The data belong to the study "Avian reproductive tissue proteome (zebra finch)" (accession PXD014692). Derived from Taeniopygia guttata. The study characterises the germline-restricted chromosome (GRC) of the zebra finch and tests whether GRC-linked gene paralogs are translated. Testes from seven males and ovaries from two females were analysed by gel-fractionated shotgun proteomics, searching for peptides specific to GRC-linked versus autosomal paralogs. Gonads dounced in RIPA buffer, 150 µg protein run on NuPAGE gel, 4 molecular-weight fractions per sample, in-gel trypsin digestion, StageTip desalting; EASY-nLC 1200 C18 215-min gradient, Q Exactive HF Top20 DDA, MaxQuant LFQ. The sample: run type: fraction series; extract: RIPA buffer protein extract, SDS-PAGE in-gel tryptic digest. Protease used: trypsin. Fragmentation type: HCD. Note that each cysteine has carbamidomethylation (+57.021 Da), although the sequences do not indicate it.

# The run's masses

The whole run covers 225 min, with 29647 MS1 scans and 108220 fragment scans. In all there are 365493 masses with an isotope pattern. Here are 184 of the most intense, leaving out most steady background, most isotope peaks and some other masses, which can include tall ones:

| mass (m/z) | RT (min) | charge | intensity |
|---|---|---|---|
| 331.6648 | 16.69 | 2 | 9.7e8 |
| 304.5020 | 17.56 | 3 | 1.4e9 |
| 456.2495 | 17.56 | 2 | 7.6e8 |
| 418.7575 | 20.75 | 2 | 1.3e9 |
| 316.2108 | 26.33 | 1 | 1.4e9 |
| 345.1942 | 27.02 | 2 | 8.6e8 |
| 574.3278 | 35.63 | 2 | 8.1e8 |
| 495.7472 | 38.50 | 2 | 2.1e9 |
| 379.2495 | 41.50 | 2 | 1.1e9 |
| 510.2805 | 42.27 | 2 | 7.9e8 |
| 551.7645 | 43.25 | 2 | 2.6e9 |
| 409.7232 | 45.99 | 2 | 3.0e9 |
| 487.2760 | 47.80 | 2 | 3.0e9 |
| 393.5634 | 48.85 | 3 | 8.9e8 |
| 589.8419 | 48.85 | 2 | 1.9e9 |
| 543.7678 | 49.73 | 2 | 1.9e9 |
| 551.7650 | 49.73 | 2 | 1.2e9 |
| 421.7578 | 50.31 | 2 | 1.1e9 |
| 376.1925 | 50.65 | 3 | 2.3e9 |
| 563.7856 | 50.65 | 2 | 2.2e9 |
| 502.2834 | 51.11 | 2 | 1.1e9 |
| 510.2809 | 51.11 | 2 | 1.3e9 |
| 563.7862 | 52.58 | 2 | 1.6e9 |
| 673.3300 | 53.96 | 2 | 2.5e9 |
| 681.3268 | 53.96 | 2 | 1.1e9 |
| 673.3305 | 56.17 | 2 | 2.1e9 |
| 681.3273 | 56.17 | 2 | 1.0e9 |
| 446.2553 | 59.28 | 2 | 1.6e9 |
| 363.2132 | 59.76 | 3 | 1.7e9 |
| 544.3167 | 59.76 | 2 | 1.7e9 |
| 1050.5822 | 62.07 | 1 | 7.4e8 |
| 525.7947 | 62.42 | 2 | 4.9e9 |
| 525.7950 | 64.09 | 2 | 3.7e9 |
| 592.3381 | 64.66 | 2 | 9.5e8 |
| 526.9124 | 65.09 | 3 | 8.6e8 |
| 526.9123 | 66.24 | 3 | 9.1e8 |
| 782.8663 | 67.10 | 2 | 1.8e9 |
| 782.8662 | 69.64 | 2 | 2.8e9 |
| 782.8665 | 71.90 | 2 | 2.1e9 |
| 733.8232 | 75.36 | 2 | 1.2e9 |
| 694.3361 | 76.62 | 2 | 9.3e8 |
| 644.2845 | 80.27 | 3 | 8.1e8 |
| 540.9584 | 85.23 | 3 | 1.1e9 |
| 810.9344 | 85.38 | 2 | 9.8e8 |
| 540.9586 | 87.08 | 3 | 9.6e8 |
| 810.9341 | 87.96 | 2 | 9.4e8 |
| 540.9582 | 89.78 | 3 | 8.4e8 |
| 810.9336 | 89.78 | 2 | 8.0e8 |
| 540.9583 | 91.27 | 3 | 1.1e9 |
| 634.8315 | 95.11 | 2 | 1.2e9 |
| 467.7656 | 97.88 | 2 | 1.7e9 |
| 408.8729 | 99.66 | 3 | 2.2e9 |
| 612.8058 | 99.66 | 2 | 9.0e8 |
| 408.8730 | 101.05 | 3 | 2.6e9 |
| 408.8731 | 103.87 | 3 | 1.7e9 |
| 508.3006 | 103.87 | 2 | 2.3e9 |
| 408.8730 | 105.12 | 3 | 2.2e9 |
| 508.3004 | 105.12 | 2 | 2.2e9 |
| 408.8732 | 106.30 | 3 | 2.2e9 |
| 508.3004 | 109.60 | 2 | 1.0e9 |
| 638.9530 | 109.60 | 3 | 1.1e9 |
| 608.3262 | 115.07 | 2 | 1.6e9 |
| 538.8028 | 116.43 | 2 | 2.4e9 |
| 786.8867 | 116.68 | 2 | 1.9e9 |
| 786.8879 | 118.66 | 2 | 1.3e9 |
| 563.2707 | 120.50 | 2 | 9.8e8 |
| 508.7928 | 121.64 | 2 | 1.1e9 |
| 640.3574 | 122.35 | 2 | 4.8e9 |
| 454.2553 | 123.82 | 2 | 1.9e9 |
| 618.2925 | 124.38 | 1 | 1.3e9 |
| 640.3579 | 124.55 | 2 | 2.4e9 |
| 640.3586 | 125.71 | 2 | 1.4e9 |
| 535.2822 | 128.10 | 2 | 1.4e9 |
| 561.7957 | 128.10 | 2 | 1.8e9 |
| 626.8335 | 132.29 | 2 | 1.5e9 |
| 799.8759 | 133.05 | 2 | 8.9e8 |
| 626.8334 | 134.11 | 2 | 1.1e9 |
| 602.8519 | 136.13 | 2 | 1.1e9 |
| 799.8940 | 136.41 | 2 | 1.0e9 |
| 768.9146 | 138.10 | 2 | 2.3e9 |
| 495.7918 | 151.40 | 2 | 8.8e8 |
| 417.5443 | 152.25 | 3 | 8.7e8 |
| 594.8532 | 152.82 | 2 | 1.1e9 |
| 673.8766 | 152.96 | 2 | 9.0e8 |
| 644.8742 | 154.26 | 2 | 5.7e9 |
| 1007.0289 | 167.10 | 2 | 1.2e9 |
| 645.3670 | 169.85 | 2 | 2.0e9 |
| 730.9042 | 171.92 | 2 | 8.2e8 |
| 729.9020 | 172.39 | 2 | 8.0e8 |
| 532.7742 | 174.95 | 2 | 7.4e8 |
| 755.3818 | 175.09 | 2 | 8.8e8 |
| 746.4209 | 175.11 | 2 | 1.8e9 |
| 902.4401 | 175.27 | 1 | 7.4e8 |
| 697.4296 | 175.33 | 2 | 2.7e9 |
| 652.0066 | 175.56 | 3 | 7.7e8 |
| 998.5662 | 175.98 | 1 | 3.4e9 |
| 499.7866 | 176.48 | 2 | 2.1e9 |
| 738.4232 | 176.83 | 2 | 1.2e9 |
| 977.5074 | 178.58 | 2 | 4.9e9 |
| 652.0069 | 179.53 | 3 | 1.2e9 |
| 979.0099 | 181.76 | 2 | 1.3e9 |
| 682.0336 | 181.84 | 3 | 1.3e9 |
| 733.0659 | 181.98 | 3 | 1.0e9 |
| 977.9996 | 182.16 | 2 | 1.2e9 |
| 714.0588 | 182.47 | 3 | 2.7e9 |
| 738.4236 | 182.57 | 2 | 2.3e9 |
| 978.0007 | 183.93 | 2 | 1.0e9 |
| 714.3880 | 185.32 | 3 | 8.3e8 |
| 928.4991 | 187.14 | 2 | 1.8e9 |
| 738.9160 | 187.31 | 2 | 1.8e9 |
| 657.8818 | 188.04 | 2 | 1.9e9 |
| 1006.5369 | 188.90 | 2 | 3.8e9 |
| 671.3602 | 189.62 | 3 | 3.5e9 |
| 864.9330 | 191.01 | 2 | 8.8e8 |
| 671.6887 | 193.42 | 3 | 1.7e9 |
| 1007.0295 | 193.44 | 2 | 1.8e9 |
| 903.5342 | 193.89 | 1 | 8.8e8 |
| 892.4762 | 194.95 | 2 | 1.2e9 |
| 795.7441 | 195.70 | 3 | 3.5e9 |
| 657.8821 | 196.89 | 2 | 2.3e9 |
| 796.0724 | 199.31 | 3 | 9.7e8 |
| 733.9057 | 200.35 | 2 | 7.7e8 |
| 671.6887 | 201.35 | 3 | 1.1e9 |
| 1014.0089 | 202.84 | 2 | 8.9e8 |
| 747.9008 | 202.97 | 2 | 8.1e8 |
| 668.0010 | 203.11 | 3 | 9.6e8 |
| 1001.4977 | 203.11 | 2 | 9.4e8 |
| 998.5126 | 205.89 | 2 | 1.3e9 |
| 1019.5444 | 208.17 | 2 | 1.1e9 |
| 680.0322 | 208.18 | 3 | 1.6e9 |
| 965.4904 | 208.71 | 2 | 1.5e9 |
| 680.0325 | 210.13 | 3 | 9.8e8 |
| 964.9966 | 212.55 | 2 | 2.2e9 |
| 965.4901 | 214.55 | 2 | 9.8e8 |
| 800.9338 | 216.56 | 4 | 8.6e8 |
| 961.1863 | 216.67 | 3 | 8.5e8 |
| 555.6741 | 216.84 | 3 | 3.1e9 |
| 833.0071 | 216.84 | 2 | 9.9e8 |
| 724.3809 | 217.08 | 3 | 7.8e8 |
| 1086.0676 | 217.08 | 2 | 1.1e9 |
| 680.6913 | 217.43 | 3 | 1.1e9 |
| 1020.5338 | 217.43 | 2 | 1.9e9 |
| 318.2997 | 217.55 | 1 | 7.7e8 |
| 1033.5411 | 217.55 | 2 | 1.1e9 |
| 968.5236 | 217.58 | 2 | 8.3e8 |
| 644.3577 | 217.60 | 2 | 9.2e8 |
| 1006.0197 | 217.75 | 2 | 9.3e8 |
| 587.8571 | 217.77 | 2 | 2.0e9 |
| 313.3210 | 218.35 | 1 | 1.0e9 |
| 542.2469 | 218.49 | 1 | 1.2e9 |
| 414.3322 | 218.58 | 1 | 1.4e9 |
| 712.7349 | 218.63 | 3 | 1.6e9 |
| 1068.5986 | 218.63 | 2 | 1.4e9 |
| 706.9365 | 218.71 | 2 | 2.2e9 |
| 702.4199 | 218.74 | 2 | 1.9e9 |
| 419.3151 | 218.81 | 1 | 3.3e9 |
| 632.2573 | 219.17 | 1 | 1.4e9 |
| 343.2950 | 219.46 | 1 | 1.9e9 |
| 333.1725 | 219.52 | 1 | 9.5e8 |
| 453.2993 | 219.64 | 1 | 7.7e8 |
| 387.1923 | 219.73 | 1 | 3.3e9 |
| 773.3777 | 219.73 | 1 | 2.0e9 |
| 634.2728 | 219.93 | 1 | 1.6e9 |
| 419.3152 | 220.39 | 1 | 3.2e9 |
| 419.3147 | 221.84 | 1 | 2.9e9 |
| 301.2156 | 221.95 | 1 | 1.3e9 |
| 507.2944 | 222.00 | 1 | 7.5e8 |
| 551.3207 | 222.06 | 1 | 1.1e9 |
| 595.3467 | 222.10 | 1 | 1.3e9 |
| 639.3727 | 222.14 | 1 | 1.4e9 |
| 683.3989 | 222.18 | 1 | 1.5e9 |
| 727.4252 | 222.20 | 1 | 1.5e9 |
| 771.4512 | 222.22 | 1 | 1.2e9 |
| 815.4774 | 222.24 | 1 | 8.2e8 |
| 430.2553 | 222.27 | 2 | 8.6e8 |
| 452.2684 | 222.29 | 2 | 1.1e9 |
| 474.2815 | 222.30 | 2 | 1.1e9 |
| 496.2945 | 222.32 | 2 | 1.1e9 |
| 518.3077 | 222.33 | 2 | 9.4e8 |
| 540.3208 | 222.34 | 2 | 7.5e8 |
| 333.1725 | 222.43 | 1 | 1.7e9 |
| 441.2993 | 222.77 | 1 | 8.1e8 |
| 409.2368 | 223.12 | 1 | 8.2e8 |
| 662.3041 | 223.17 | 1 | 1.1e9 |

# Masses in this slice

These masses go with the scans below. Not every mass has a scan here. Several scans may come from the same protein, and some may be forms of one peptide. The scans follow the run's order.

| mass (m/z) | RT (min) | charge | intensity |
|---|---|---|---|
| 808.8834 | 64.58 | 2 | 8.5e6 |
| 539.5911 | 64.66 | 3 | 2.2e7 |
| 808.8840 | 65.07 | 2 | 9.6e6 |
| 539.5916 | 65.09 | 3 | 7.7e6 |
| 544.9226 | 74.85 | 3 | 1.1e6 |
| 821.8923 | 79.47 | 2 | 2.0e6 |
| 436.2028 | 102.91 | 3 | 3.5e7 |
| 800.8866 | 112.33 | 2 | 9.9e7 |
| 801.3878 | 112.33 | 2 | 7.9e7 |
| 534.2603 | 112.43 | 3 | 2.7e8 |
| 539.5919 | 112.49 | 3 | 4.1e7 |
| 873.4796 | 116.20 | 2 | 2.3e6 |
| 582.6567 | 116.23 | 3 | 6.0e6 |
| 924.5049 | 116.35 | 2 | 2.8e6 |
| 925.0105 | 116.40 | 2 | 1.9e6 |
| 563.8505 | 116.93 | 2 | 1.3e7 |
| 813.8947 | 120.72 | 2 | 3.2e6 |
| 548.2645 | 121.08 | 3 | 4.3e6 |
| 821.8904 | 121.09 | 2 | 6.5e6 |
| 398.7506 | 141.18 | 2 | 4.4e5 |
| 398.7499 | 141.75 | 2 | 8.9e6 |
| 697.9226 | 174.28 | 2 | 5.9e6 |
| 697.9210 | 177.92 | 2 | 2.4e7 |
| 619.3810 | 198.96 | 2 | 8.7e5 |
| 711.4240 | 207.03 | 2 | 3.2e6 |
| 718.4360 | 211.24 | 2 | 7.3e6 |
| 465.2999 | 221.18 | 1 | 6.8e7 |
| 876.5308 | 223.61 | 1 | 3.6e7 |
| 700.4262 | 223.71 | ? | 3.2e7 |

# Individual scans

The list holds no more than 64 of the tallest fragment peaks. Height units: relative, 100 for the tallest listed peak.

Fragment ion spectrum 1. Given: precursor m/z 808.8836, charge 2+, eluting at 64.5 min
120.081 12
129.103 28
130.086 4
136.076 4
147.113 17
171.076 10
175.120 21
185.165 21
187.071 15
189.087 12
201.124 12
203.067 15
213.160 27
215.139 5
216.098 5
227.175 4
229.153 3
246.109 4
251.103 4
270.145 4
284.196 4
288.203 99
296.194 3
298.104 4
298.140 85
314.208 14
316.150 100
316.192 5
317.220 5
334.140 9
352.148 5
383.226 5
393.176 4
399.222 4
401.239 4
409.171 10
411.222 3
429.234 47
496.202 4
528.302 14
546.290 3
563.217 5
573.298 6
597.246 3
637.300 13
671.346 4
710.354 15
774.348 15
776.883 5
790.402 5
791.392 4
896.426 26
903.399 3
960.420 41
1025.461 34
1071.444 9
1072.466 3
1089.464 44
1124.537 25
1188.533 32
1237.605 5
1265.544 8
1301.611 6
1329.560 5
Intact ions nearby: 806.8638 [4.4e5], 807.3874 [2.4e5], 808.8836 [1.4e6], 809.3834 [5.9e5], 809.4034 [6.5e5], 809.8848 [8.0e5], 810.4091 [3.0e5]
Fragment ions: 175.120 [y1], 288.203 [y2], 637.300 [y5], 903.399 [y7], 960.420 [y8], 1089.464 [y9], 1188.533 [y10], 1301.611 [y11], 203.067 [b2], 316.150 [b3], 429.234 [b4], 528.302 [b5], 1329.560 [b12], 573.298 [y5-CH4SO], 710.354 [y6-CH4SO], 896.426 [y8-CH4SO], 1025.461 [y9-CH4SO], 1071.444 [y9-H2O], 1124.537 [y10-CH4SO], 298.140 [b3-H2O], 411.222 [b4-H2O], 401.239 [a4], 776.883 [precursor-CH4SO(2+)], 185.165 [internal-LV-CO], 187.071 [internal-EG], 201.124 [internal-SL], 213.160 [internal-LV], 227.175 [internal-LL], 296.194 [internal-SLL-H2O], 314.208 [internal-SLL], 399.222 [internal-LVEG]
Interpretation: DSLLVEGEHSM[Oxidation]DLR
Probability correct: 0.99

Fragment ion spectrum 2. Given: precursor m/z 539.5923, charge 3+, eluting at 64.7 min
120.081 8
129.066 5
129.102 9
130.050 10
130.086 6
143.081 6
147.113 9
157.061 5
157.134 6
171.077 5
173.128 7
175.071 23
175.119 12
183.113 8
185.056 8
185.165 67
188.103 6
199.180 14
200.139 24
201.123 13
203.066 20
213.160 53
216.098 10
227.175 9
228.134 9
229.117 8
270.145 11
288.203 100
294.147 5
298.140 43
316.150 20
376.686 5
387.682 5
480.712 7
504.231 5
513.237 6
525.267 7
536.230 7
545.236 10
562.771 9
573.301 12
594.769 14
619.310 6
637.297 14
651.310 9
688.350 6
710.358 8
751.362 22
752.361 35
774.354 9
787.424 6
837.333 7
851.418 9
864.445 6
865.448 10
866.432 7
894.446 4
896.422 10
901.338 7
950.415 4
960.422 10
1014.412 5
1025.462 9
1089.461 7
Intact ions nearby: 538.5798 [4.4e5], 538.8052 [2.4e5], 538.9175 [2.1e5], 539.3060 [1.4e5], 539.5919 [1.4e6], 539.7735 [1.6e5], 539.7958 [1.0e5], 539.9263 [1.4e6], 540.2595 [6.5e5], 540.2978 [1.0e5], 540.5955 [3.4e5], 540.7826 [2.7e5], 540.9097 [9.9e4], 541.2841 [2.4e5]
Same neutral mass as scan 1, at another charge and at about the same time. Recurring here: scan 1's b2, b3, y1, y2, y5, y8 and y9.
Fragment ions: 175.119 [y1], 288.203 [y2], 637.297 [y5], 774.354 [y6], 387.682 [y6(2+)], 960.422 [y8], 480.712 [y8(2+)], 1089.461 [y9], 545.236 [y9(2+)], 594.769 [y10(2+)], 651.310 [y11(2+)], 751.362 [y13(2+)], 203.066 [b2], 316.150 [b3], 573.301 [y5-CH4SO], 710.358 [y6-CH4SO], 896.422 [y8-CH4SO], 1025.462 [y9-CH4SO], 513.237 [y9-CH4SO(2+)], 536.230 [y9-H2O(2+)], 562.771 [y10-CH4SO(2+)], 619.310 [y11-CH4SO(2+)], 185.056 [b2-H2O], 298.140 [b3-H2O], 175.071 [a2], 173.128 [internal-SL-CO], 183.113 [internal-SL-H2O], 185.165 [internal-LV-CO], 199.180 [internal-LL-CO], 201.123 [internal-SL], 213.160 [internal-LV], 227.175 [internal-LL], 229.117 [internal-VE]
Interpretation: DSLLVEGEHSM[Oxidation]DLR
Probability correct: 0.99

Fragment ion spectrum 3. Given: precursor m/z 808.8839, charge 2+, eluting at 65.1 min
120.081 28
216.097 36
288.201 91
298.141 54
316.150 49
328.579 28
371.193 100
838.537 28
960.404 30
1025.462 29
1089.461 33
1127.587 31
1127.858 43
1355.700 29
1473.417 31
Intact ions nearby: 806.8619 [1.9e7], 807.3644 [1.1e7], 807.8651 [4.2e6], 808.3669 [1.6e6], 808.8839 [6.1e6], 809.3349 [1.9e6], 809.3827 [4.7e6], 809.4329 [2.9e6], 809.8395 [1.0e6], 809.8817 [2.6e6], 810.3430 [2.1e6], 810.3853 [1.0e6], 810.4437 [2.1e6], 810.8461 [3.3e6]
Same precursor as scan 1. Shared peaks include scan 1's b3, y2, y8 and y9.
Fragment ions: 288.201 [y2], 960.404 [y8], 1089.461 [y9], 316.150 [b3], 1025.462 [y9-CH4SO], 298.141 [b3-H2O]
Interpretation: DSLLVEGEHSM[Oxidation]DLR
Probability correct: 0.90

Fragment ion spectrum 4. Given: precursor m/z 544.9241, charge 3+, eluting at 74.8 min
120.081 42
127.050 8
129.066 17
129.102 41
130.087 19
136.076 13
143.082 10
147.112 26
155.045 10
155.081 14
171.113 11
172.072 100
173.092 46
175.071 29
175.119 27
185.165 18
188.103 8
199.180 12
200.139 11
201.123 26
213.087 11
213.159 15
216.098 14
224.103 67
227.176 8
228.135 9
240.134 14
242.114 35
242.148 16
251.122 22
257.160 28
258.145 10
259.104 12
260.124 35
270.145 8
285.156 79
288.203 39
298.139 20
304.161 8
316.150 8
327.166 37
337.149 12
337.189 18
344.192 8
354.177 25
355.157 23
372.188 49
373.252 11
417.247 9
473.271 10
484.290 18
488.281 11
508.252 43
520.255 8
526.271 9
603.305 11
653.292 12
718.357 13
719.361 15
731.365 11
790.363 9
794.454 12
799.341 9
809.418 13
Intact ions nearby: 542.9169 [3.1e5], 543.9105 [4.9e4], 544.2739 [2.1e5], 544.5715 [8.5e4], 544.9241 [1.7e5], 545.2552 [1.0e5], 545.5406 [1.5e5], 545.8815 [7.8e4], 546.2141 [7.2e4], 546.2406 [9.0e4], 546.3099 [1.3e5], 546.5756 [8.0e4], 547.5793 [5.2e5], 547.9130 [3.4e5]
Fragment ions: 175.119 [y1], 288.203 [y2], 653.292 [y5], 316.150 [b3], 298.139 [b3-H2O], 175.071 [a2]
Interpretation: DSLLVEGEHSM[Dioxidation]DLR
Probability correct: 0.40

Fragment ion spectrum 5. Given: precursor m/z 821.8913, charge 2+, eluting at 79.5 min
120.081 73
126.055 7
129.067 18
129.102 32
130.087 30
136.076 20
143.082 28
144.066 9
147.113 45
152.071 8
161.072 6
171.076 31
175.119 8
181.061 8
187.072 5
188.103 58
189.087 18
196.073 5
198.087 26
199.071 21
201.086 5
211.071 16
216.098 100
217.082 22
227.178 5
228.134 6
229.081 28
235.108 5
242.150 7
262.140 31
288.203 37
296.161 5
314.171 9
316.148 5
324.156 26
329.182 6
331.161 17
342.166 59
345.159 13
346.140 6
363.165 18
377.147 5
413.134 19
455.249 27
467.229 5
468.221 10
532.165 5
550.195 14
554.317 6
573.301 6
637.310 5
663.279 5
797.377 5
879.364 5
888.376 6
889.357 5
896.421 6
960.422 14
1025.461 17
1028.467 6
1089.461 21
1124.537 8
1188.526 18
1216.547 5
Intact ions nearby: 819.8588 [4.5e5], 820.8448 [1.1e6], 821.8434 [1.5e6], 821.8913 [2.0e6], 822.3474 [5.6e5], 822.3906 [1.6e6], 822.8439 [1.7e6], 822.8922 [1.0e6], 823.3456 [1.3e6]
Against scan 2, this peptide measures about 26.01 Da heavier. Shared peaks include that scan's y1, y2, y8 and y9. Moved by the same mass: that scan's b2 to 229.081, b3 to 342.166.
Fragment ions: 175.119 [y1], 288.203 [y2], 960.422 [y8], 1089.461 [y9], 1188.526 [y10], 229.081 [b2], 342.166 [b3], 455.249 [b4], 554.317 [b5], 573.301 [y5-CH4SO], 896.421 [y8-CH4SO], 1025.461 [y9-CH4SO], 1124.537 [y10-CH4SO], 211.071 [b2-H2O], 324.156 [b3-H2O], 201.086 [a2], 314.171 [a3]
Interpretation: [Delta:H(2)C(2)]-DSLLVEGEHSM[Oxidation]DLR
Probability correct: 0.80

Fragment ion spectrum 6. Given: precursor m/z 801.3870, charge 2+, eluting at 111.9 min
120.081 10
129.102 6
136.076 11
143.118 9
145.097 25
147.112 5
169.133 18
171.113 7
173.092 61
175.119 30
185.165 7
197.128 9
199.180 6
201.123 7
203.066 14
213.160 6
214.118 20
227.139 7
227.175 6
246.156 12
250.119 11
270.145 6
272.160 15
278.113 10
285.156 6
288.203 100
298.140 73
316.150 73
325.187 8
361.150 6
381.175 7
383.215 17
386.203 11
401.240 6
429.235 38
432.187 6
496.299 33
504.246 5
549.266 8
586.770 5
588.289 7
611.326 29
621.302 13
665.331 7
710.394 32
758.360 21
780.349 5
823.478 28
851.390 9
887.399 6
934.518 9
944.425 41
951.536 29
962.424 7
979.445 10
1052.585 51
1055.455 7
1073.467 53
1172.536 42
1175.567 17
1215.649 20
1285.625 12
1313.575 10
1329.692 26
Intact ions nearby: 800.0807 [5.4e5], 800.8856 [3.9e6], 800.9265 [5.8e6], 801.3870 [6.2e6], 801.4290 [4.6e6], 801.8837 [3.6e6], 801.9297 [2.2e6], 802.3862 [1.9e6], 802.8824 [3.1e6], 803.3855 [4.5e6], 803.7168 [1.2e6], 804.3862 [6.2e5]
Fragment ions: 175.119 [y1], 288.203 [y2], 621.302 [y5], 758.360 [y6], 887.399 [y7], 944.425 [y8], 1073.467 [y9], 1172.536 [y10], 586.770 [y10(2+)], 1285.625 [y11], 203.066 [b2], 316.150 [b3], 429.235 [b4], 1313.575 [b12], 386.203 [y3-NH3], 1055.455 [y9-H2O], 298.140 [b3-H2O], 401.240 [a4], 185.165 [internal-LV-CO], 199.180 [internal-LL-CO], 201.123 [internal-SL], 213.160 [internal-LV], 227.175 [internal-LL]
Interpretation: DSLLVEGEHSMDLR picked at isotope +1
Probability correct: 0.99

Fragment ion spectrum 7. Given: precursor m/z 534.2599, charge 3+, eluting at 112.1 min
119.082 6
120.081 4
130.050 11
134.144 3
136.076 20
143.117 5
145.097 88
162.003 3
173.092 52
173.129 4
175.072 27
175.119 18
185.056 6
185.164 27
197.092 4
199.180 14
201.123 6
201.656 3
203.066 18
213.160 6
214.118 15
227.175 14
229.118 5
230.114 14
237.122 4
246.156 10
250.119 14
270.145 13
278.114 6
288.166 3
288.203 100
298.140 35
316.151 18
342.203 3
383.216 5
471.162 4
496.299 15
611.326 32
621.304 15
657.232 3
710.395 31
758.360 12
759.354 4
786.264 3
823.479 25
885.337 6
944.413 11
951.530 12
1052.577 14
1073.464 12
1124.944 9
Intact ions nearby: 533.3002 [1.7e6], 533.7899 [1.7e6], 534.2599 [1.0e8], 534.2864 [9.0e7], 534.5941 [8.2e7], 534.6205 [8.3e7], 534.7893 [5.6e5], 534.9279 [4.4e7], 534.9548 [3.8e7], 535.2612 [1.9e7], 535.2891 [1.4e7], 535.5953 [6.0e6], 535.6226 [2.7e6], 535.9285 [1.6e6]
Compared with scan 1, this peptide measures about 15.99 Da lighter. Shared peaks include that scan's b2, b3, y1 and y2. Moved by the same mass: that scan's y5 to 621.304, y8 to 944.413, y9 to 1073.464.
Fragment ions: 175.119 [y1], 288.203 [y2], 621.304 [y5], 758.360 [y6], 944.413 [y8], 1073.464 [y9], 203.066 [b2], 316.151 [b3], 185.056 [b2-H2O], 298.140 [b3-H2O], 175.072 [a2], 342.203 [internal-LVE], 471.162 [internal-HSMD]
Interpretation: DSLLVEGEHSMDLR
Probability correct: 0.99

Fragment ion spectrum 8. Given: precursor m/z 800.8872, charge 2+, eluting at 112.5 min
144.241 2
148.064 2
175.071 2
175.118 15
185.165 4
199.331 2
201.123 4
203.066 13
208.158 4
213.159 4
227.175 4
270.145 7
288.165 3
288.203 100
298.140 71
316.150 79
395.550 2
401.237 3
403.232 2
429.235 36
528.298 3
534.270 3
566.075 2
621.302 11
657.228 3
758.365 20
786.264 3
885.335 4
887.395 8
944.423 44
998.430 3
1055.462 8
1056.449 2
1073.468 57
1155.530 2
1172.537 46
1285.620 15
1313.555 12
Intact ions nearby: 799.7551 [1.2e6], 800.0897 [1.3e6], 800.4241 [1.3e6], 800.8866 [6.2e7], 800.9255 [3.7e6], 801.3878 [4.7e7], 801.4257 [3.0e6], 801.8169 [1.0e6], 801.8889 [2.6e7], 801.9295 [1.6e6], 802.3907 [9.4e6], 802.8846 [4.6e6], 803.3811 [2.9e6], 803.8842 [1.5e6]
The same neutral mass as scan 7, at another charge and at about the same time. Recurring here: that scan's b2, b3, y1, y2, y5, y6, y8 and y9.
Fragment ions: 175.118 [y1], 288.203 [y2], 403.232 [y3], 534.270 [y4], 621.302 [y5], 758.365 [y6], 887.395 [y7], 944.423 [y8], 1073.468 [y9], 1172.537 [y10], 1285.620 [y11], 203.066 [b2], 316.150 [b3], 429.235 [b4], 528.298 [b5], 1313.555 [b12], 1055.462 [y9-H2O], 1056.449 [y9-NH3], 298.140 [b3-H2O], 175.071 [a2], 401.237 [a4], 185.165 [internal-LV-CO], 201.123 [internal-SL], 213.159 [internal-LV], 227.175 [internal-LL]
Interpretation: DSLLVEGEHSMDLR
Probability correct: 0.99

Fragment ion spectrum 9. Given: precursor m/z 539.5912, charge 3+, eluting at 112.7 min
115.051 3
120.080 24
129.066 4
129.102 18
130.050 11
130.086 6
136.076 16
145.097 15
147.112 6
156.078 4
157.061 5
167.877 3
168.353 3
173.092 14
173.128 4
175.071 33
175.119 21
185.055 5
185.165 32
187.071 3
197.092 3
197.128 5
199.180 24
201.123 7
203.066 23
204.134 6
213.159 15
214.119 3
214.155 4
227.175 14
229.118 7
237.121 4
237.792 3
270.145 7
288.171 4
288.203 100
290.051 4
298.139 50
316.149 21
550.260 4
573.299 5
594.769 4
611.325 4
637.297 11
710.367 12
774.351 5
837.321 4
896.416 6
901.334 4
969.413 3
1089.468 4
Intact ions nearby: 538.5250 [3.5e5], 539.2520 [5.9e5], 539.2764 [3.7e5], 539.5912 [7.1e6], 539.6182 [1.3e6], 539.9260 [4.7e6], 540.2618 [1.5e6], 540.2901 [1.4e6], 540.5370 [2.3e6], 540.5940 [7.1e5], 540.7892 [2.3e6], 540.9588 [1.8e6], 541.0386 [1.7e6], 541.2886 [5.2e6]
Same neutral mass as scan 1, at another charge, but 48 min later. The peaks in common include scan 1's b2, b3, y1, y2, y5 and y9.
Fragment ions: 175.119 [y1], 288.203 [y2], 550.260 [y4], 637.297 [y5], 774.351 [y6], 1089.468 [y9], 594.769 [y10(2+)], 203.066 [b2], 316.149 [b3], 573.299 [y5-CH4SO], 896.416 [y8-CH4SO], 185.055 [b2-H2O], 298.139 [b3-H2O], 175.071 [a2], 173.128 [internal-SL-CO], 185.165 [internal-LV-CO], 187.071 [internal-EG], 199.180 [internal-LL-CO], 201.123 [internal-SL], 213.159 [internal-LV], 227.175 [internal-LL], 229.118 [internal-VE]
Interpretation: DSLLVEGEHSM[Oxidation]DLR
Probability correct: 0.99

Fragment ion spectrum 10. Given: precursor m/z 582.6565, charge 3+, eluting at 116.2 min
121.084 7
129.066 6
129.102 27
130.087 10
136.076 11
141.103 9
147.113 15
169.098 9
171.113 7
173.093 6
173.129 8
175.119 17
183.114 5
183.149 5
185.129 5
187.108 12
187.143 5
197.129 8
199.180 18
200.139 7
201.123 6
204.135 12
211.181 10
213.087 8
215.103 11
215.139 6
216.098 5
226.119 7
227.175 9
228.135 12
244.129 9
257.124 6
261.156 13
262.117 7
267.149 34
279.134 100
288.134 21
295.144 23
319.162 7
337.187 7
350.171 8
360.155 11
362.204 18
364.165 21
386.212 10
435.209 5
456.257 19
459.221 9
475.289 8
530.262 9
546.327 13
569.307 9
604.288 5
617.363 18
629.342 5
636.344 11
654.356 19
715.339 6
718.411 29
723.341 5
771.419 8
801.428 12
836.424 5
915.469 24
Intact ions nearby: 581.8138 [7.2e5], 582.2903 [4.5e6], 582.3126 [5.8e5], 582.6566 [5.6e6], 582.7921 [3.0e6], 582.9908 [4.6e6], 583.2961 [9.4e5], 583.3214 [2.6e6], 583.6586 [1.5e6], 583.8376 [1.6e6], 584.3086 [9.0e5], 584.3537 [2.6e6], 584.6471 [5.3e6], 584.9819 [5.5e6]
Fragment ions: 147.113 [y1], 261.156 [y2], 362.204 [y3], 475.289 [y4], 546.327 [y5], 617.363 [y6], 718.411 [y7], 456.257 [b6], 654.356 [b8], 801.428 [b9], 915.469 [b10], 636.344 [b14(2+)], 129.102 [y1-H2O], 130.087 [y1-NH3], 244.129 [y2-NH3], 173.093 [y3-NH3(2+)], 169.098 [b2-NH3], 226.119 [internal-GAP], 257.124 [internal-GAAG]
Interpretation: KGAAGAPTFNITAAITNK
Probability correct: 0.99

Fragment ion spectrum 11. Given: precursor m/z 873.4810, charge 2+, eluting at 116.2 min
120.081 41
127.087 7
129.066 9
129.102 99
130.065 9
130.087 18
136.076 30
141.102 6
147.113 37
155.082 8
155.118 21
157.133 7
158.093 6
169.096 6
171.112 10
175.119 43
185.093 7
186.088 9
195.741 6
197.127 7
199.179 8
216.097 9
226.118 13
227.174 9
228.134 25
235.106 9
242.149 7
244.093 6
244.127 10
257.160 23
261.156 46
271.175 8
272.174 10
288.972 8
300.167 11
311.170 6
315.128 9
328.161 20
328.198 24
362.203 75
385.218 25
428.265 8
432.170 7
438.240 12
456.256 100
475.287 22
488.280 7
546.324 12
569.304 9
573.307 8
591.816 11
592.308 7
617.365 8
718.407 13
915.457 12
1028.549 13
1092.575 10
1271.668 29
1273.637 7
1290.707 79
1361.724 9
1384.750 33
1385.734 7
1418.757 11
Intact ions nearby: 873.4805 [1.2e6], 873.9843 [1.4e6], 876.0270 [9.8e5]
The same neutral mass as scan 10, in a different charge state and at about the same time. Shared peaks include that scan's b10, y1, y2, y3, y4, y5, y6 and y7.
Fragment ions: 147.113 [y1], 261.156 [y2], 362.203 [y3], 475.287 [y4], 546.324 [y5], 617.365 [y6], 718.407 [y7], 1290.707 [y12], 1361.724 [y13], 1418.757 [y14], 257.160 [b3], 328.198 [b4], 385.218 [b5], 456.256 [b6], 915.457 [b10], 1028.549 [b11], 1271.668 [b14], 1384.750 [b15], 129.102 [y1-H2O], 130.087 [y1-NH3], 244.127 [y2-NH3], 169.096 [b2-NH3], 311.170 [b4-NH3], 438.240 [b6-H2O], 591.816 [b13-H2O(2+)], 592.308 [b13-NH3(2+)], 129.066 [internal-GA], 216.097 [internal-TN], 226.118 [internal-GAP], 228.134 [internal-NI], 120.081 [F immonium]
Interpretation: KGAAGAPTFNITAAITNK
Probability correct: 0.99

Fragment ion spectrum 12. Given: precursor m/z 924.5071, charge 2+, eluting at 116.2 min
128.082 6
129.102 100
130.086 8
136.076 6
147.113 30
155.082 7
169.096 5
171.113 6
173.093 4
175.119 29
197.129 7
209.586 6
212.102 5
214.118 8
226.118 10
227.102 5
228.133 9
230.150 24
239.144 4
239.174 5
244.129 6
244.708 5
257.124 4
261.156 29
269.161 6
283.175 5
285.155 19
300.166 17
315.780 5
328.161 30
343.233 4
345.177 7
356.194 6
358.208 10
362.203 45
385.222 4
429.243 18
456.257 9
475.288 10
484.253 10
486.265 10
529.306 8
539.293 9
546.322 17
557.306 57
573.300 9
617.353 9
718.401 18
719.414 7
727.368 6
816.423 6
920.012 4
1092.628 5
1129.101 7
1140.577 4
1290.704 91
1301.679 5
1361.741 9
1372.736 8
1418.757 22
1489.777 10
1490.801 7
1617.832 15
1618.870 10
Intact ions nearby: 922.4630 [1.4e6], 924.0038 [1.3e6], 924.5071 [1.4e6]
Fragment ions: 147.113 [y1], 261.156 [y2], 362.203 [y3], 475.288 [y4], 546.322 [y5], 617.353 [y6], 718.401 [y7], 1290.704 [y12], 1361.741 [y13], 1418.757 [y14], 1489.777 [y15], 1617.832 [y17], 230.150 [b2], 358.208 [b4], 429.243 [b5], 486.265 [b6], 557.306 [b7], 1301.679 [b14], 1372.736 [b15], 129.102 [y1-H2O], 130.086 [y1-NH3], 244.129 [y2-NH3], 345.177 [y3-NH3], 529.306 [y5-NH3], 269.161 [b3-H2O], 539.293 [b7-H2O], 155.082 [internal-TA-H2O], 169.096 [internal-AP], 173.093 [internal-TA], 226.118 [internal-GAP], 228.133 [internal-NI], 257.124 [internal-GAAG], 573.300 [internal-PTFNI]
Interpretation: TKGAAGAPTFNITAAITNK picked at isotope +1
Probability correct: 0.99

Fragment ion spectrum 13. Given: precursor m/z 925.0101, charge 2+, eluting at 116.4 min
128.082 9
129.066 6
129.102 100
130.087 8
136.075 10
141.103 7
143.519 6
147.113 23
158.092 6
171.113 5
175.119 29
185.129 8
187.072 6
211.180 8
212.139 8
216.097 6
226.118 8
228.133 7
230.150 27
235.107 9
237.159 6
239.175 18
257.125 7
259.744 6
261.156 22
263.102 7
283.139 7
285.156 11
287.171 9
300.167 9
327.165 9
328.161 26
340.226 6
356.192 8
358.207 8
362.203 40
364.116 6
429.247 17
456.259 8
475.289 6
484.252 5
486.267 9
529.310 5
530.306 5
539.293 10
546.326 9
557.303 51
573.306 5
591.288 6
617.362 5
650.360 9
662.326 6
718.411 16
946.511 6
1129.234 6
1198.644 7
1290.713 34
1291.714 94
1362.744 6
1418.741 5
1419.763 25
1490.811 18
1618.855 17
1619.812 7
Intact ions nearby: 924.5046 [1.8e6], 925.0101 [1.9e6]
Fragment ions: 147.113 [y1], 261.156 [y2], 362.203 [y3], 475.289 [y4], 546.326 [y5], 617.362 [y6], 718.411 [y7], 1290.713 [y12], 230.150 [b2], 287.171 [b3], 358.207 [b4], 429.247 [b5], 486.267 [b6], 557.303 [b7], 129.102 [y1-H2O], 130.087 [y1-NH3], 212.139 [b2-H2O], 539.293 [b7-H2O], 529.310 [a7], 226.118 [internal-GAP], 257.125 [internal-GAAG], 327.165 [internal-GAPT], 573.306 [internal-PTFNI], 1291.714 [y12 13C]
Interpretation: TKGAAGAPTFNITAAITNK picked at isotope +2
Probability correct: 0.95

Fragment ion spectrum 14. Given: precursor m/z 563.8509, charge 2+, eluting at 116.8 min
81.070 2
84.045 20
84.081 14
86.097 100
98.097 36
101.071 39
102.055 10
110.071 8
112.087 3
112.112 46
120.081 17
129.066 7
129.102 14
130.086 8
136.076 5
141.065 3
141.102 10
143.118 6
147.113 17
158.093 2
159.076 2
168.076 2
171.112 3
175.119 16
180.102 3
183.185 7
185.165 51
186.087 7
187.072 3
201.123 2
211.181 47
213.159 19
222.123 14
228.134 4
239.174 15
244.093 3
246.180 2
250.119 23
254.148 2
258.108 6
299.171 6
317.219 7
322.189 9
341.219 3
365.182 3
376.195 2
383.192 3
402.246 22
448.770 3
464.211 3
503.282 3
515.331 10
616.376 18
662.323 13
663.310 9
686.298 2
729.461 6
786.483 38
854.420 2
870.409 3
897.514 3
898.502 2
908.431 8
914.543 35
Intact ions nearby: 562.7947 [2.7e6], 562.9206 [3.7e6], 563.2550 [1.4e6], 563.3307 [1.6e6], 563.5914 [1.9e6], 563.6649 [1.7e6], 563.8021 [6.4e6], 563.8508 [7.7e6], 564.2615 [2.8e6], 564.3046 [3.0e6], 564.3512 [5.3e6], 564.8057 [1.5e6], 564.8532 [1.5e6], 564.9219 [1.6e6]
Fragment ions: 175.119 [y1], 402.246 [y4], 515.331 [y5], 616.376 [y6], 729.461 [y7], 786.483 [y8], 914.543 [y9], 213.159 [b2], 341.219 [b3], 158.093 [y1-NH3], 897.514 [y9-NH3], 448.770 [y9-H2O(2+)], 185.165 [a2], 143.118 [internal-GL-CO], 171.112 [internal-GL], 186.087 [internal-QG], 228.134 [internal-VQ], 299.171 [internal-QGL], 84.045 [Q-NH3 immonium], 86.097 [L/I immonium], 101.071 [Q immonium], 112.087 [R-NH3 immonium]
Interpretation: LVQGLTLGGLR
Probability correct: 0.99

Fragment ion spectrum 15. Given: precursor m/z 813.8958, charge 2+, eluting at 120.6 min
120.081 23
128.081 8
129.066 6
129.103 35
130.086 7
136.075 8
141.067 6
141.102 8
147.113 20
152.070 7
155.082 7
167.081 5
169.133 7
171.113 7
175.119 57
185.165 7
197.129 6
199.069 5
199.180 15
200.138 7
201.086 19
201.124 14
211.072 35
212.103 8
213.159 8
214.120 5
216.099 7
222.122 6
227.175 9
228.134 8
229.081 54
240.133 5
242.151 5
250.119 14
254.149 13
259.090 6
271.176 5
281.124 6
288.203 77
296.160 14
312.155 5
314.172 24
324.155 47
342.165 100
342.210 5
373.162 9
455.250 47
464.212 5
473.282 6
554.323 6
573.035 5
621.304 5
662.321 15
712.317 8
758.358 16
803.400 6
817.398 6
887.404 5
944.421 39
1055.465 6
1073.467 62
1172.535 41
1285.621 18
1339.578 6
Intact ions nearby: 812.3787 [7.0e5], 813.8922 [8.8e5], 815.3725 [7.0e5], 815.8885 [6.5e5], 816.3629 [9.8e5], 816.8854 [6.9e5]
Against scan 8, the neutral mass is about 26.02 Da heavier. The peaks in common include that scan's y2, y5, y6, y7, y8, y9, y10 and y11. Shifted by that mass: that scan's b2 to 229.081, b3 to 342.165, b4 to 455.250, b5 to 554.323, b12 to 1339.578.
Fragment ions: 175.119 [y1], 288.203 [y2], 621.304 [y5], 758.358 [y6], 887.404 [y7], 944.421 [y8], 1073.467 [y9], 1172.535 [y10], 1285.621 [y11], 229.081 [b2], 342.165 [b3], 455.250 [b4], 554.323 [b5], 1339.578 [b12], 271.176 [y2-NH3], 1055.465 [y9-H2O], 211.072 [b2-H2O], 324.155 [b3-H2O], 201.086 [a2], 314.172 [a3], 185.165 [internal-LV-CO], 199.180 [internal-LL-CO], 201.124 [internal-SL], 213.159 [internal-LV], 227.175 [internal-LL]
Interpretation: [Delta:H(2)C(2)]-DSLLVEGEHSMDLR
Probability correct: 0.85

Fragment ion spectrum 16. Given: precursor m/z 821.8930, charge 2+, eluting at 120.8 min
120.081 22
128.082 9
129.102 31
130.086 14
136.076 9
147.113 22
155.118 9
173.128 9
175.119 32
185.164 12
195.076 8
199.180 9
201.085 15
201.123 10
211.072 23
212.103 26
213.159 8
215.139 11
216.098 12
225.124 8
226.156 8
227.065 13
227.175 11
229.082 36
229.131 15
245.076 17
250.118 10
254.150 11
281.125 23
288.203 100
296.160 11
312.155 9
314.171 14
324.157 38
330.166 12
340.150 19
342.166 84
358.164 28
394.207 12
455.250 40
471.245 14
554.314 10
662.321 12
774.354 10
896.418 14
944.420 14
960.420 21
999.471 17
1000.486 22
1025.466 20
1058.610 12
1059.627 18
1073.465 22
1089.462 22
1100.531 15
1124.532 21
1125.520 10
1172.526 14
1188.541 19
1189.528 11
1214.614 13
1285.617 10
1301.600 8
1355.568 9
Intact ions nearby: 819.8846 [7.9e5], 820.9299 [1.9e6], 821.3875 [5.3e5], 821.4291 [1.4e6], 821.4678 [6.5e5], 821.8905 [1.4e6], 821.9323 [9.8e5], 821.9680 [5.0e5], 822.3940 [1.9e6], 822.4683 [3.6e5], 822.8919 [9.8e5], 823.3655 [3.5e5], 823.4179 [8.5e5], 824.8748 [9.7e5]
Compared with scan 15, this peptide measures about 15.99 Da heavier. Shared peaks include scan 15's b2, b3, b4, b5, y1 and y2. Shifted by that mass: that scan's b12 to 1355.568, y6 to 774.354, y8 to 960.420, y9 to 1089.462, y10 to 1188.541.
Fragment ions: 175.119 [y1], 288.203 [y2], 774.354 [y6], 960.420 [y8], 1089.462 [y9], 1188.541 [y10], 229.082 [b2], 342.166 [b3], 455.250 [b4], 554.314 [b5], 1355.568 [b12], 896.418 [y8-CH4SO], 1025.466 [y9-CH4SO], 1124.532 [y10-CH4SO], 211.072 [b2-H2O], 324.157 [b3-H2O], 201.085 [a2], 314.171 [a3], 173.128 [internal-SL-CO], 185.164 [internal-LV-CO], 199.180 [internal-LL-CO], 201.123 [internal-SL], 213.159 [internal-LV], 227.175 [internal-LL]
Interpretation: [Delta:H(2)C(2)]-DSLLVEGEHSM[Oxidation]DLR
Probability correct: 0.85

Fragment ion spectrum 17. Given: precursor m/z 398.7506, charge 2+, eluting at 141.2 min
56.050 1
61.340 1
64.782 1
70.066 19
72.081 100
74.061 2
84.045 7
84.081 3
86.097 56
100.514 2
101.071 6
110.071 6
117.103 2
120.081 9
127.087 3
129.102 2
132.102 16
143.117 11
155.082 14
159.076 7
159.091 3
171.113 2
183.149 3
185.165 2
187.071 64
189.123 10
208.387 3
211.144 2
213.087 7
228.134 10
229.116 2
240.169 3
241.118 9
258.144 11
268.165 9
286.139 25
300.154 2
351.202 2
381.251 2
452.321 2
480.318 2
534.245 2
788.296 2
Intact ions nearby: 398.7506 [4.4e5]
Fragment ions: 132.102 [y1], 189.123 [y2], 155.082 [b2], 268.165 [b3], 381.251 [b4], 480.318 [b5], 171.113 [y2-H2O], 300.154 [y3-NH3], 127.087 [a2], 240.169 [a3], 452.321 [a5], 183.149 [internal-PL-CO], 211.144 [internal-PL], 228.134 [internal-VQ], 70.066 [P immonium], 72.081 [V immonium], 84.045 [Q-NH3 immonium], 86.097 [L/I immonium], 101.071 [Q immonium]
Interpretation: GPLLVQGL
Probability correct: 0.99

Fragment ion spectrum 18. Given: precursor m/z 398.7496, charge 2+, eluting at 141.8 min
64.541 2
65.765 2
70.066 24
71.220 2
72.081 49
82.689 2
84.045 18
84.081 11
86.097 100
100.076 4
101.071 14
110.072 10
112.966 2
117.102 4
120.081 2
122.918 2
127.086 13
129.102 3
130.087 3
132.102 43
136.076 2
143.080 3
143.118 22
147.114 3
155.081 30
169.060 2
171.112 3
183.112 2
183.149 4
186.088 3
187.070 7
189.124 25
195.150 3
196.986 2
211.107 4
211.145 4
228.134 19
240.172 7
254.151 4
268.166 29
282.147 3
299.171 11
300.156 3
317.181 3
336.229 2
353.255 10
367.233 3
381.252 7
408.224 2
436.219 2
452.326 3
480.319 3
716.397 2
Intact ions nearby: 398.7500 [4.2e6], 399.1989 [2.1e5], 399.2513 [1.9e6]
Same precursor as scan 17. Shared peaks include that scan's b2, b3, b4, b5, y1 and y2.
Fragment ions: 132.102 [y1], 189.124 [y2], 317.181 [y3], 155.081 [b2], 268.166 [b3], 381.252 [b4], 480.319 [b5], 171.112 [y2-H2O], 299.171 [y3-H2O], 300.156 [y3-NH3], 127.086 [a2], 240.172 [a3], 353.255 [a4], 452.326 [a5], 183.149 [internal-PL-CO], 186.088 [internal-QG], 211.145 [internal-PL], 228.134 [internal-VQ], 70.066 [P immonium], 72.081 [V immonium], 84.045 [Q-NH3 immonium], 86.097 [L/I immonium], 101.071 [Q immonium]
Interpretation: GPLLVQGL
Probability correct: 0.99

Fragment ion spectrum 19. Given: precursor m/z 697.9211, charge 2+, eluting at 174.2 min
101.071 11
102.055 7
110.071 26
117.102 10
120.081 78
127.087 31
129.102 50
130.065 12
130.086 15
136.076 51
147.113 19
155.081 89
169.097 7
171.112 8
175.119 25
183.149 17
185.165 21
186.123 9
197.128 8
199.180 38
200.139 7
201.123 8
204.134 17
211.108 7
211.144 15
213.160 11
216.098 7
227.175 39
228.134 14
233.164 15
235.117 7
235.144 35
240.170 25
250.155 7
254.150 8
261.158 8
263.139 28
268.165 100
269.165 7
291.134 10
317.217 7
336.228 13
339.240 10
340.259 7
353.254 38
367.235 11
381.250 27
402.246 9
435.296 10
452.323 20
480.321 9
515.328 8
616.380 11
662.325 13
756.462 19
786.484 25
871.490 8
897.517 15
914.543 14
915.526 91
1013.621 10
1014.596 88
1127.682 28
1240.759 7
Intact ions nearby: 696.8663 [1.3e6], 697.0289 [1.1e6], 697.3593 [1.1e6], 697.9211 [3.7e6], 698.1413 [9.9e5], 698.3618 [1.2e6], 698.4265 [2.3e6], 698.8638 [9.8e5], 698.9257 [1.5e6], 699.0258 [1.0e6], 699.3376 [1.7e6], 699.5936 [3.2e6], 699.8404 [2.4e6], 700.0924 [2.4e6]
Compared with scan 14, the neutral mass is about 268.14 Da heavier. The peaks in common include that scan's y1, y4, y5, y6 and y8.
Fragment ions: 175.119 [y1], 402.246 [y4], 515.328 [y5], 616.380 [y6], 786.484 [y8], 915.526 [y9], 1014.596 [y10], 1127.682 [y11], 1240.759 [y12], 155.081 [b2], 268.165 [b3], 381.250 [b4], 480.321 [b5], 897.517 [y9-H2O], 250.155 [b3-H2O], 127.087 [a2], 240.170 [a3], 353.254 [a4], 452.323 [a5], 171.112 [internal-GL], 183.149 [internal-PL-CO], 185.165 [internal-LV-CO], 199.180 [internal-LL-CO], 211.144 [internal-PL], 213.160 [internal-LV], 227.175 [internal-LL], 228.134 [internal-LGG]
Interpretation: GPLLVQ[Deamidated]GLTLGGLR
Probability correct: 0.99

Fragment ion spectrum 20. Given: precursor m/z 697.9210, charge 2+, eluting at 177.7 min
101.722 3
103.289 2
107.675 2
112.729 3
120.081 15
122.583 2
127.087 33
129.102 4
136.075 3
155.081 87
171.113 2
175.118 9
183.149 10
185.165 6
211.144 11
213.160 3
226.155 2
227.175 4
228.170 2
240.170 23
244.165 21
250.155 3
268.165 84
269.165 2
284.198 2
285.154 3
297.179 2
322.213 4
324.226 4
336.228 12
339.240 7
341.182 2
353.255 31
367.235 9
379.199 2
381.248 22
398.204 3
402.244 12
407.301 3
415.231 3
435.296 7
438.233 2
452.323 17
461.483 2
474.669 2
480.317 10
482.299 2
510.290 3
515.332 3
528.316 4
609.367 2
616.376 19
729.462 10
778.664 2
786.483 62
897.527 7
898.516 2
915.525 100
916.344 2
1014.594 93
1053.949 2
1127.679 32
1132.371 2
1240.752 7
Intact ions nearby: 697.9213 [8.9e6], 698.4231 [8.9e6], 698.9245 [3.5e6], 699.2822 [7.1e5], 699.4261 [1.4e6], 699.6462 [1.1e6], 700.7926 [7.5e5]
The same precursor as scan 19, but 3 min later. Shared peaks include scan 19's y4, y5, y6, y8, y9, y10, y11 and y12.
Fragment ions: 175.118 [y1], 402.244 [y4], 515.332 [y5], 616.376 [y6], 729.462 [y7], 786.483 [y8], 915.525 [y9], 1014.594 [y10], 1127.679 [y11], 1240.752 [y12], 155.081 [b2], 268.165 [b3], 381.248 [b4], 480.317 [b5], 609.367 [b6], 250.155 [b3-H2O], 127.087 [a2], 240.170 [a3], 353.255 [a4], 452.323 [a5], 171.113 [internal-GL], 183.149 [internal-PL-CO], 185.165 [internal-LV-CO], 211.144 [internal-PL], 213.160 [internal-LV], 227.175 [internal-LL], 324.226 [internal-PLL]
Interpretation: GPLLVQ[Deamidated]GLTLGGLR
Probability correct: 0.99

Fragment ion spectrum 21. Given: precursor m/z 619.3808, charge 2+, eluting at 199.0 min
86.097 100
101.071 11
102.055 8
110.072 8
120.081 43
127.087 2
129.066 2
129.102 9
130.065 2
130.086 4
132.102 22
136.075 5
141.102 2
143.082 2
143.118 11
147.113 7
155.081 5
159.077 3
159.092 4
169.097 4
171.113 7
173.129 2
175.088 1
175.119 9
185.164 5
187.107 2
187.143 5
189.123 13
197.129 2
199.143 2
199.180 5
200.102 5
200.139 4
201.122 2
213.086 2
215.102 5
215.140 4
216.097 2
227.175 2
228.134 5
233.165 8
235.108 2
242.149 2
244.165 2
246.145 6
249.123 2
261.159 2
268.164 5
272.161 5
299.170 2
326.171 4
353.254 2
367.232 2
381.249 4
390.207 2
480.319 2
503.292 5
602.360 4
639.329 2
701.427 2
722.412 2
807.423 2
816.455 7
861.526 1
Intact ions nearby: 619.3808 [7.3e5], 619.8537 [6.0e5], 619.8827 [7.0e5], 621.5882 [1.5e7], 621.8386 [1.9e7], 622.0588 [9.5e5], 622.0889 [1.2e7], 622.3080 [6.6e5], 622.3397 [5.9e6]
Relative to scan 17, the neutral mass is about 441.26 Da heavier. Recurring here: that scan's b2, b3, b4, b5, y1 and y2.
Fragment ions: 132.102 [y1], 189.123 [y2], 246.145 [y3], 155.081 [b2], 268.164 [b3], 381.249 [b4], 480.319 [b5], 171.113 [y2-H2O], 228.134 [y3-H2O], 861.526 [b9-H2O], 127.087 [a2], 353.254 [a4], 272.161 [internal-GLT], 299.170 [internal-QGL], 86.097 [L/I immonium], 101.071 [Q immonium]
Interpretation: GPLLVQGLTLGGL
Probability correct: 0.99

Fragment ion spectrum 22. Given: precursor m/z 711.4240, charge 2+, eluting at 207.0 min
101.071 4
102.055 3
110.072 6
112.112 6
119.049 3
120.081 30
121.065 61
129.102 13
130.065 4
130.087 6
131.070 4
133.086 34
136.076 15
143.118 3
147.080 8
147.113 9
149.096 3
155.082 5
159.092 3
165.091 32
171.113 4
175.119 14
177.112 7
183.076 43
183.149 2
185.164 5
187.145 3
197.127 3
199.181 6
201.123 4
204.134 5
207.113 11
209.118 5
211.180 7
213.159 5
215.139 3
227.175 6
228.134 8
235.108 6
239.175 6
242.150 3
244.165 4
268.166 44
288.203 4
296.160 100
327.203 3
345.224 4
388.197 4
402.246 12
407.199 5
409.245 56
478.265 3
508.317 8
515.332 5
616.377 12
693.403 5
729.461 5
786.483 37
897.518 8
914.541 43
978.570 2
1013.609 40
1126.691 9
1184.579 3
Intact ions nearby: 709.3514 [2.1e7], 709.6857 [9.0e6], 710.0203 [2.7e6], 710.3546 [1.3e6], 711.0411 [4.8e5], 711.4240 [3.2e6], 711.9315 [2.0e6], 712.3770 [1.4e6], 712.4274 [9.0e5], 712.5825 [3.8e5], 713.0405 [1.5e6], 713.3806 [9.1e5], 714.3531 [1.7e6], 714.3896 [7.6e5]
Against scan 19, this peptide measures about 27.01 Da heavier. Recurring here: scan 19's y1, y4, y5, y6 and y8.
Fragment ions: 175.119 [y1], 288.203 [y2], 345.224 [y3], 402.246 [y4], 515.332 [y5], 616.377 [y6], 729.461 [y7], 786.483 [y8], 914.541 [y9], 1013.609 [y10], 1126.691 [y11], 183.076 [b2], 296.160 [b3], 409.245 [b4], 508.317 [b5], 897.518 [y9-NH3], 155.082 [a2], 268.166 [a3], 143.118 [internal-GL-CO], 171.113 [internal-GL], 185.164 [internal-LV-CO], 187.145 [internal-LT-CO], 197.127 [internal-LT-H2O], 199.181 [internal-LL-CO], 213.159 [internal-LV], 215.139 [internal-LT], 227.175 [internal-LL], 228.134 [internal-VQ], 101.071 [Q immonium]
Interpretation: [Formyl]-GPLLVQGLTLGGLR
Probability correct: 0.90

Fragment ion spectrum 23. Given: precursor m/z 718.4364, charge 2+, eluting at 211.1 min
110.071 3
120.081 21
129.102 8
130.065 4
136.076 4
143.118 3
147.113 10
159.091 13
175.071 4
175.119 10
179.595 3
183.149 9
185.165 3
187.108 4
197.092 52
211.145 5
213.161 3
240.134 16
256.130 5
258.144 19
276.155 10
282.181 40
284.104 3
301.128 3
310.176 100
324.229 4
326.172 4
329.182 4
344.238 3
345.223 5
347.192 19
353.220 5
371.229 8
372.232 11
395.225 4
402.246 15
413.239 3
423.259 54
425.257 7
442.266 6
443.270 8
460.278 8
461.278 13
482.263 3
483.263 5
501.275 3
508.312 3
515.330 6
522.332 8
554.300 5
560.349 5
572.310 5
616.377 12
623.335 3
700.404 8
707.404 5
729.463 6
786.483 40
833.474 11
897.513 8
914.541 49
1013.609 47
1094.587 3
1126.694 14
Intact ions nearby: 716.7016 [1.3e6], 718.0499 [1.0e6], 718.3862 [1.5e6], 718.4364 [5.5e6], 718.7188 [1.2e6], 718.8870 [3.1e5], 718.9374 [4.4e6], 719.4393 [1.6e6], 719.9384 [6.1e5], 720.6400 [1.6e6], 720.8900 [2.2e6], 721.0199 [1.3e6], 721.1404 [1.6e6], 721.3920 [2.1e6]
Against scan 22, this peptide measures about 14.02 Da heavier. The peaks in common include scan 22's y4, y5, y6, y7, y8, y9, y10 and y11. Moved by the same mass: scan 22's b4 to 423.259, b5 to 522.332.
Fragment ions: 175.119 [y1], 345.223 [y3], 402.246 [y4], 515.330 [y5], 616.377 [y6], 729.463 [y7], 786.483 [y8], 914.541 [y9], 1013.609 [y10], 1126.694 [y11], 197.092 [b2], 310.176 [b3], 423.259 [b4], 522.332 [b5], 707.404 [b7], 897.513 [y9-NH3], 282.181 [a3], 183.149 [internal-PL-CO], 185.165 [internal-LV-CO], 211.145 [internal-PL], 213.161 [internal-LV], 324.229 [internal-PLL], 329.182 [internal-TLGG]
Interpretation: [Acetyl]-GPLLVQGLTLGGLR
Probability correct: 0.90

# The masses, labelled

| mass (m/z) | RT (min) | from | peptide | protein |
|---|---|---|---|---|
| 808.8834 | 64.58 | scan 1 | DSLLVEGEHSM[Oxidation]DLR | PFN1 |
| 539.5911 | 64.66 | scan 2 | DSLLVEGEHSM[Oxidation]DLR | PFN1 |
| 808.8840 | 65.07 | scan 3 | DSLLVEGEHSM[Oxidation]DLR | PFN1 |
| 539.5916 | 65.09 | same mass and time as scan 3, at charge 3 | DSLLVEGEHSM[Oxidation]DLR | PFN1 |
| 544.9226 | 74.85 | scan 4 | DSLLVEGEHSM[Dioxidation]DLR (only a guess) | PFN1, if the peptide is right |
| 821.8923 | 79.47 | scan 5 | [Delta:H(2)C(2)]-DSLLVEGEHSM[Oxidation]DLR (uncertain) | PFN1, if the peptide is right |
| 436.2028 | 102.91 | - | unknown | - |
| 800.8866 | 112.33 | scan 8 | DSLLVEGEHSMDLR | PFN1 |
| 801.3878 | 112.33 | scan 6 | DSLLVEGEHSMDLR picked at isotope +1 | PFN1 |
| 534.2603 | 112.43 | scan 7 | DSLLVEGEHSMDLR | PFN1 |
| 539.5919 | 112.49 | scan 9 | DSLLVEGEHSM[Oxidation]DLR | PFN1 |
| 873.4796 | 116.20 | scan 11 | KGAAGAPTFNITAAITNK | PFN1 |
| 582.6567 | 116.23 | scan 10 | KGAAGAPTFNITAAITNK | PFN1 |
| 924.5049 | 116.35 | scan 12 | TKGAAGAPTFNITAAITNK picked at isotope +1 | PFN1 |
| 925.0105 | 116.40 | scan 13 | TKGAAGAPTFNITAAITNK picked at isotope +2 | PFN1 |
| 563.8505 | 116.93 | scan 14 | LVQGLTLGGLR | PFN1 |
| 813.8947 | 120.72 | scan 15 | [Delta:H(2)C(2)]-DSLLVEGEHSMDLR | PFN1 |
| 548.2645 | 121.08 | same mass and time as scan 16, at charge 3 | [Delta:H(2)C(2)]-DSLLVEGEHSM[Oxidation]DLR | PFN1 |
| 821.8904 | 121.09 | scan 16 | [Delta:H(2)C(2)]-DSLLVEGEHSM[Oxidation]DLR | PFN1 |
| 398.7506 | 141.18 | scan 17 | GPLLVQGL | PFN1 |
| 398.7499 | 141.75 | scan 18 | GPLLVQGL | PFN1 |
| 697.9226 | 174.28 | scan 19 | GPLLVQ[Deamidated]GLTLGGLR | PFN1 |
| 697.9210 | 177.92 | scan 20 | GPLLVQ[Deamidated]GLTLGGLR | PFN1 |
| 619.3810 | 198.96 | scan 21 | GPLLVQGLTLGGL | PFN1 |
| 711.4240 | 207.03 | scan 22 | [Formyl]-GPLLVQGLTLGGLR | PFN1 |
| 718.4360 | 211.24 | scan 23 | [Acetyl]-GPLLVQGLTLGGLR | PFN1 |
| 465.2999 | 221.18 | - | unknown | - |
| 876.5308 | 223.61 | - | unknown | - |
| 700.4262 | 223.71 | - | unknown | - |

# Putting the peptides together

- Scans 1, 2, 3, 6, 7, 8, 9, 10, 11, 12, 13, 14, 15, 16, 17, 18, 19, 20, 21, 22 and 23: 7 peptides of Profilin (PFN1, A0A674GL26). These scans cover residues 57-70 and 76-108 of its 140 residues. Scans 4 and 5 may belong here too.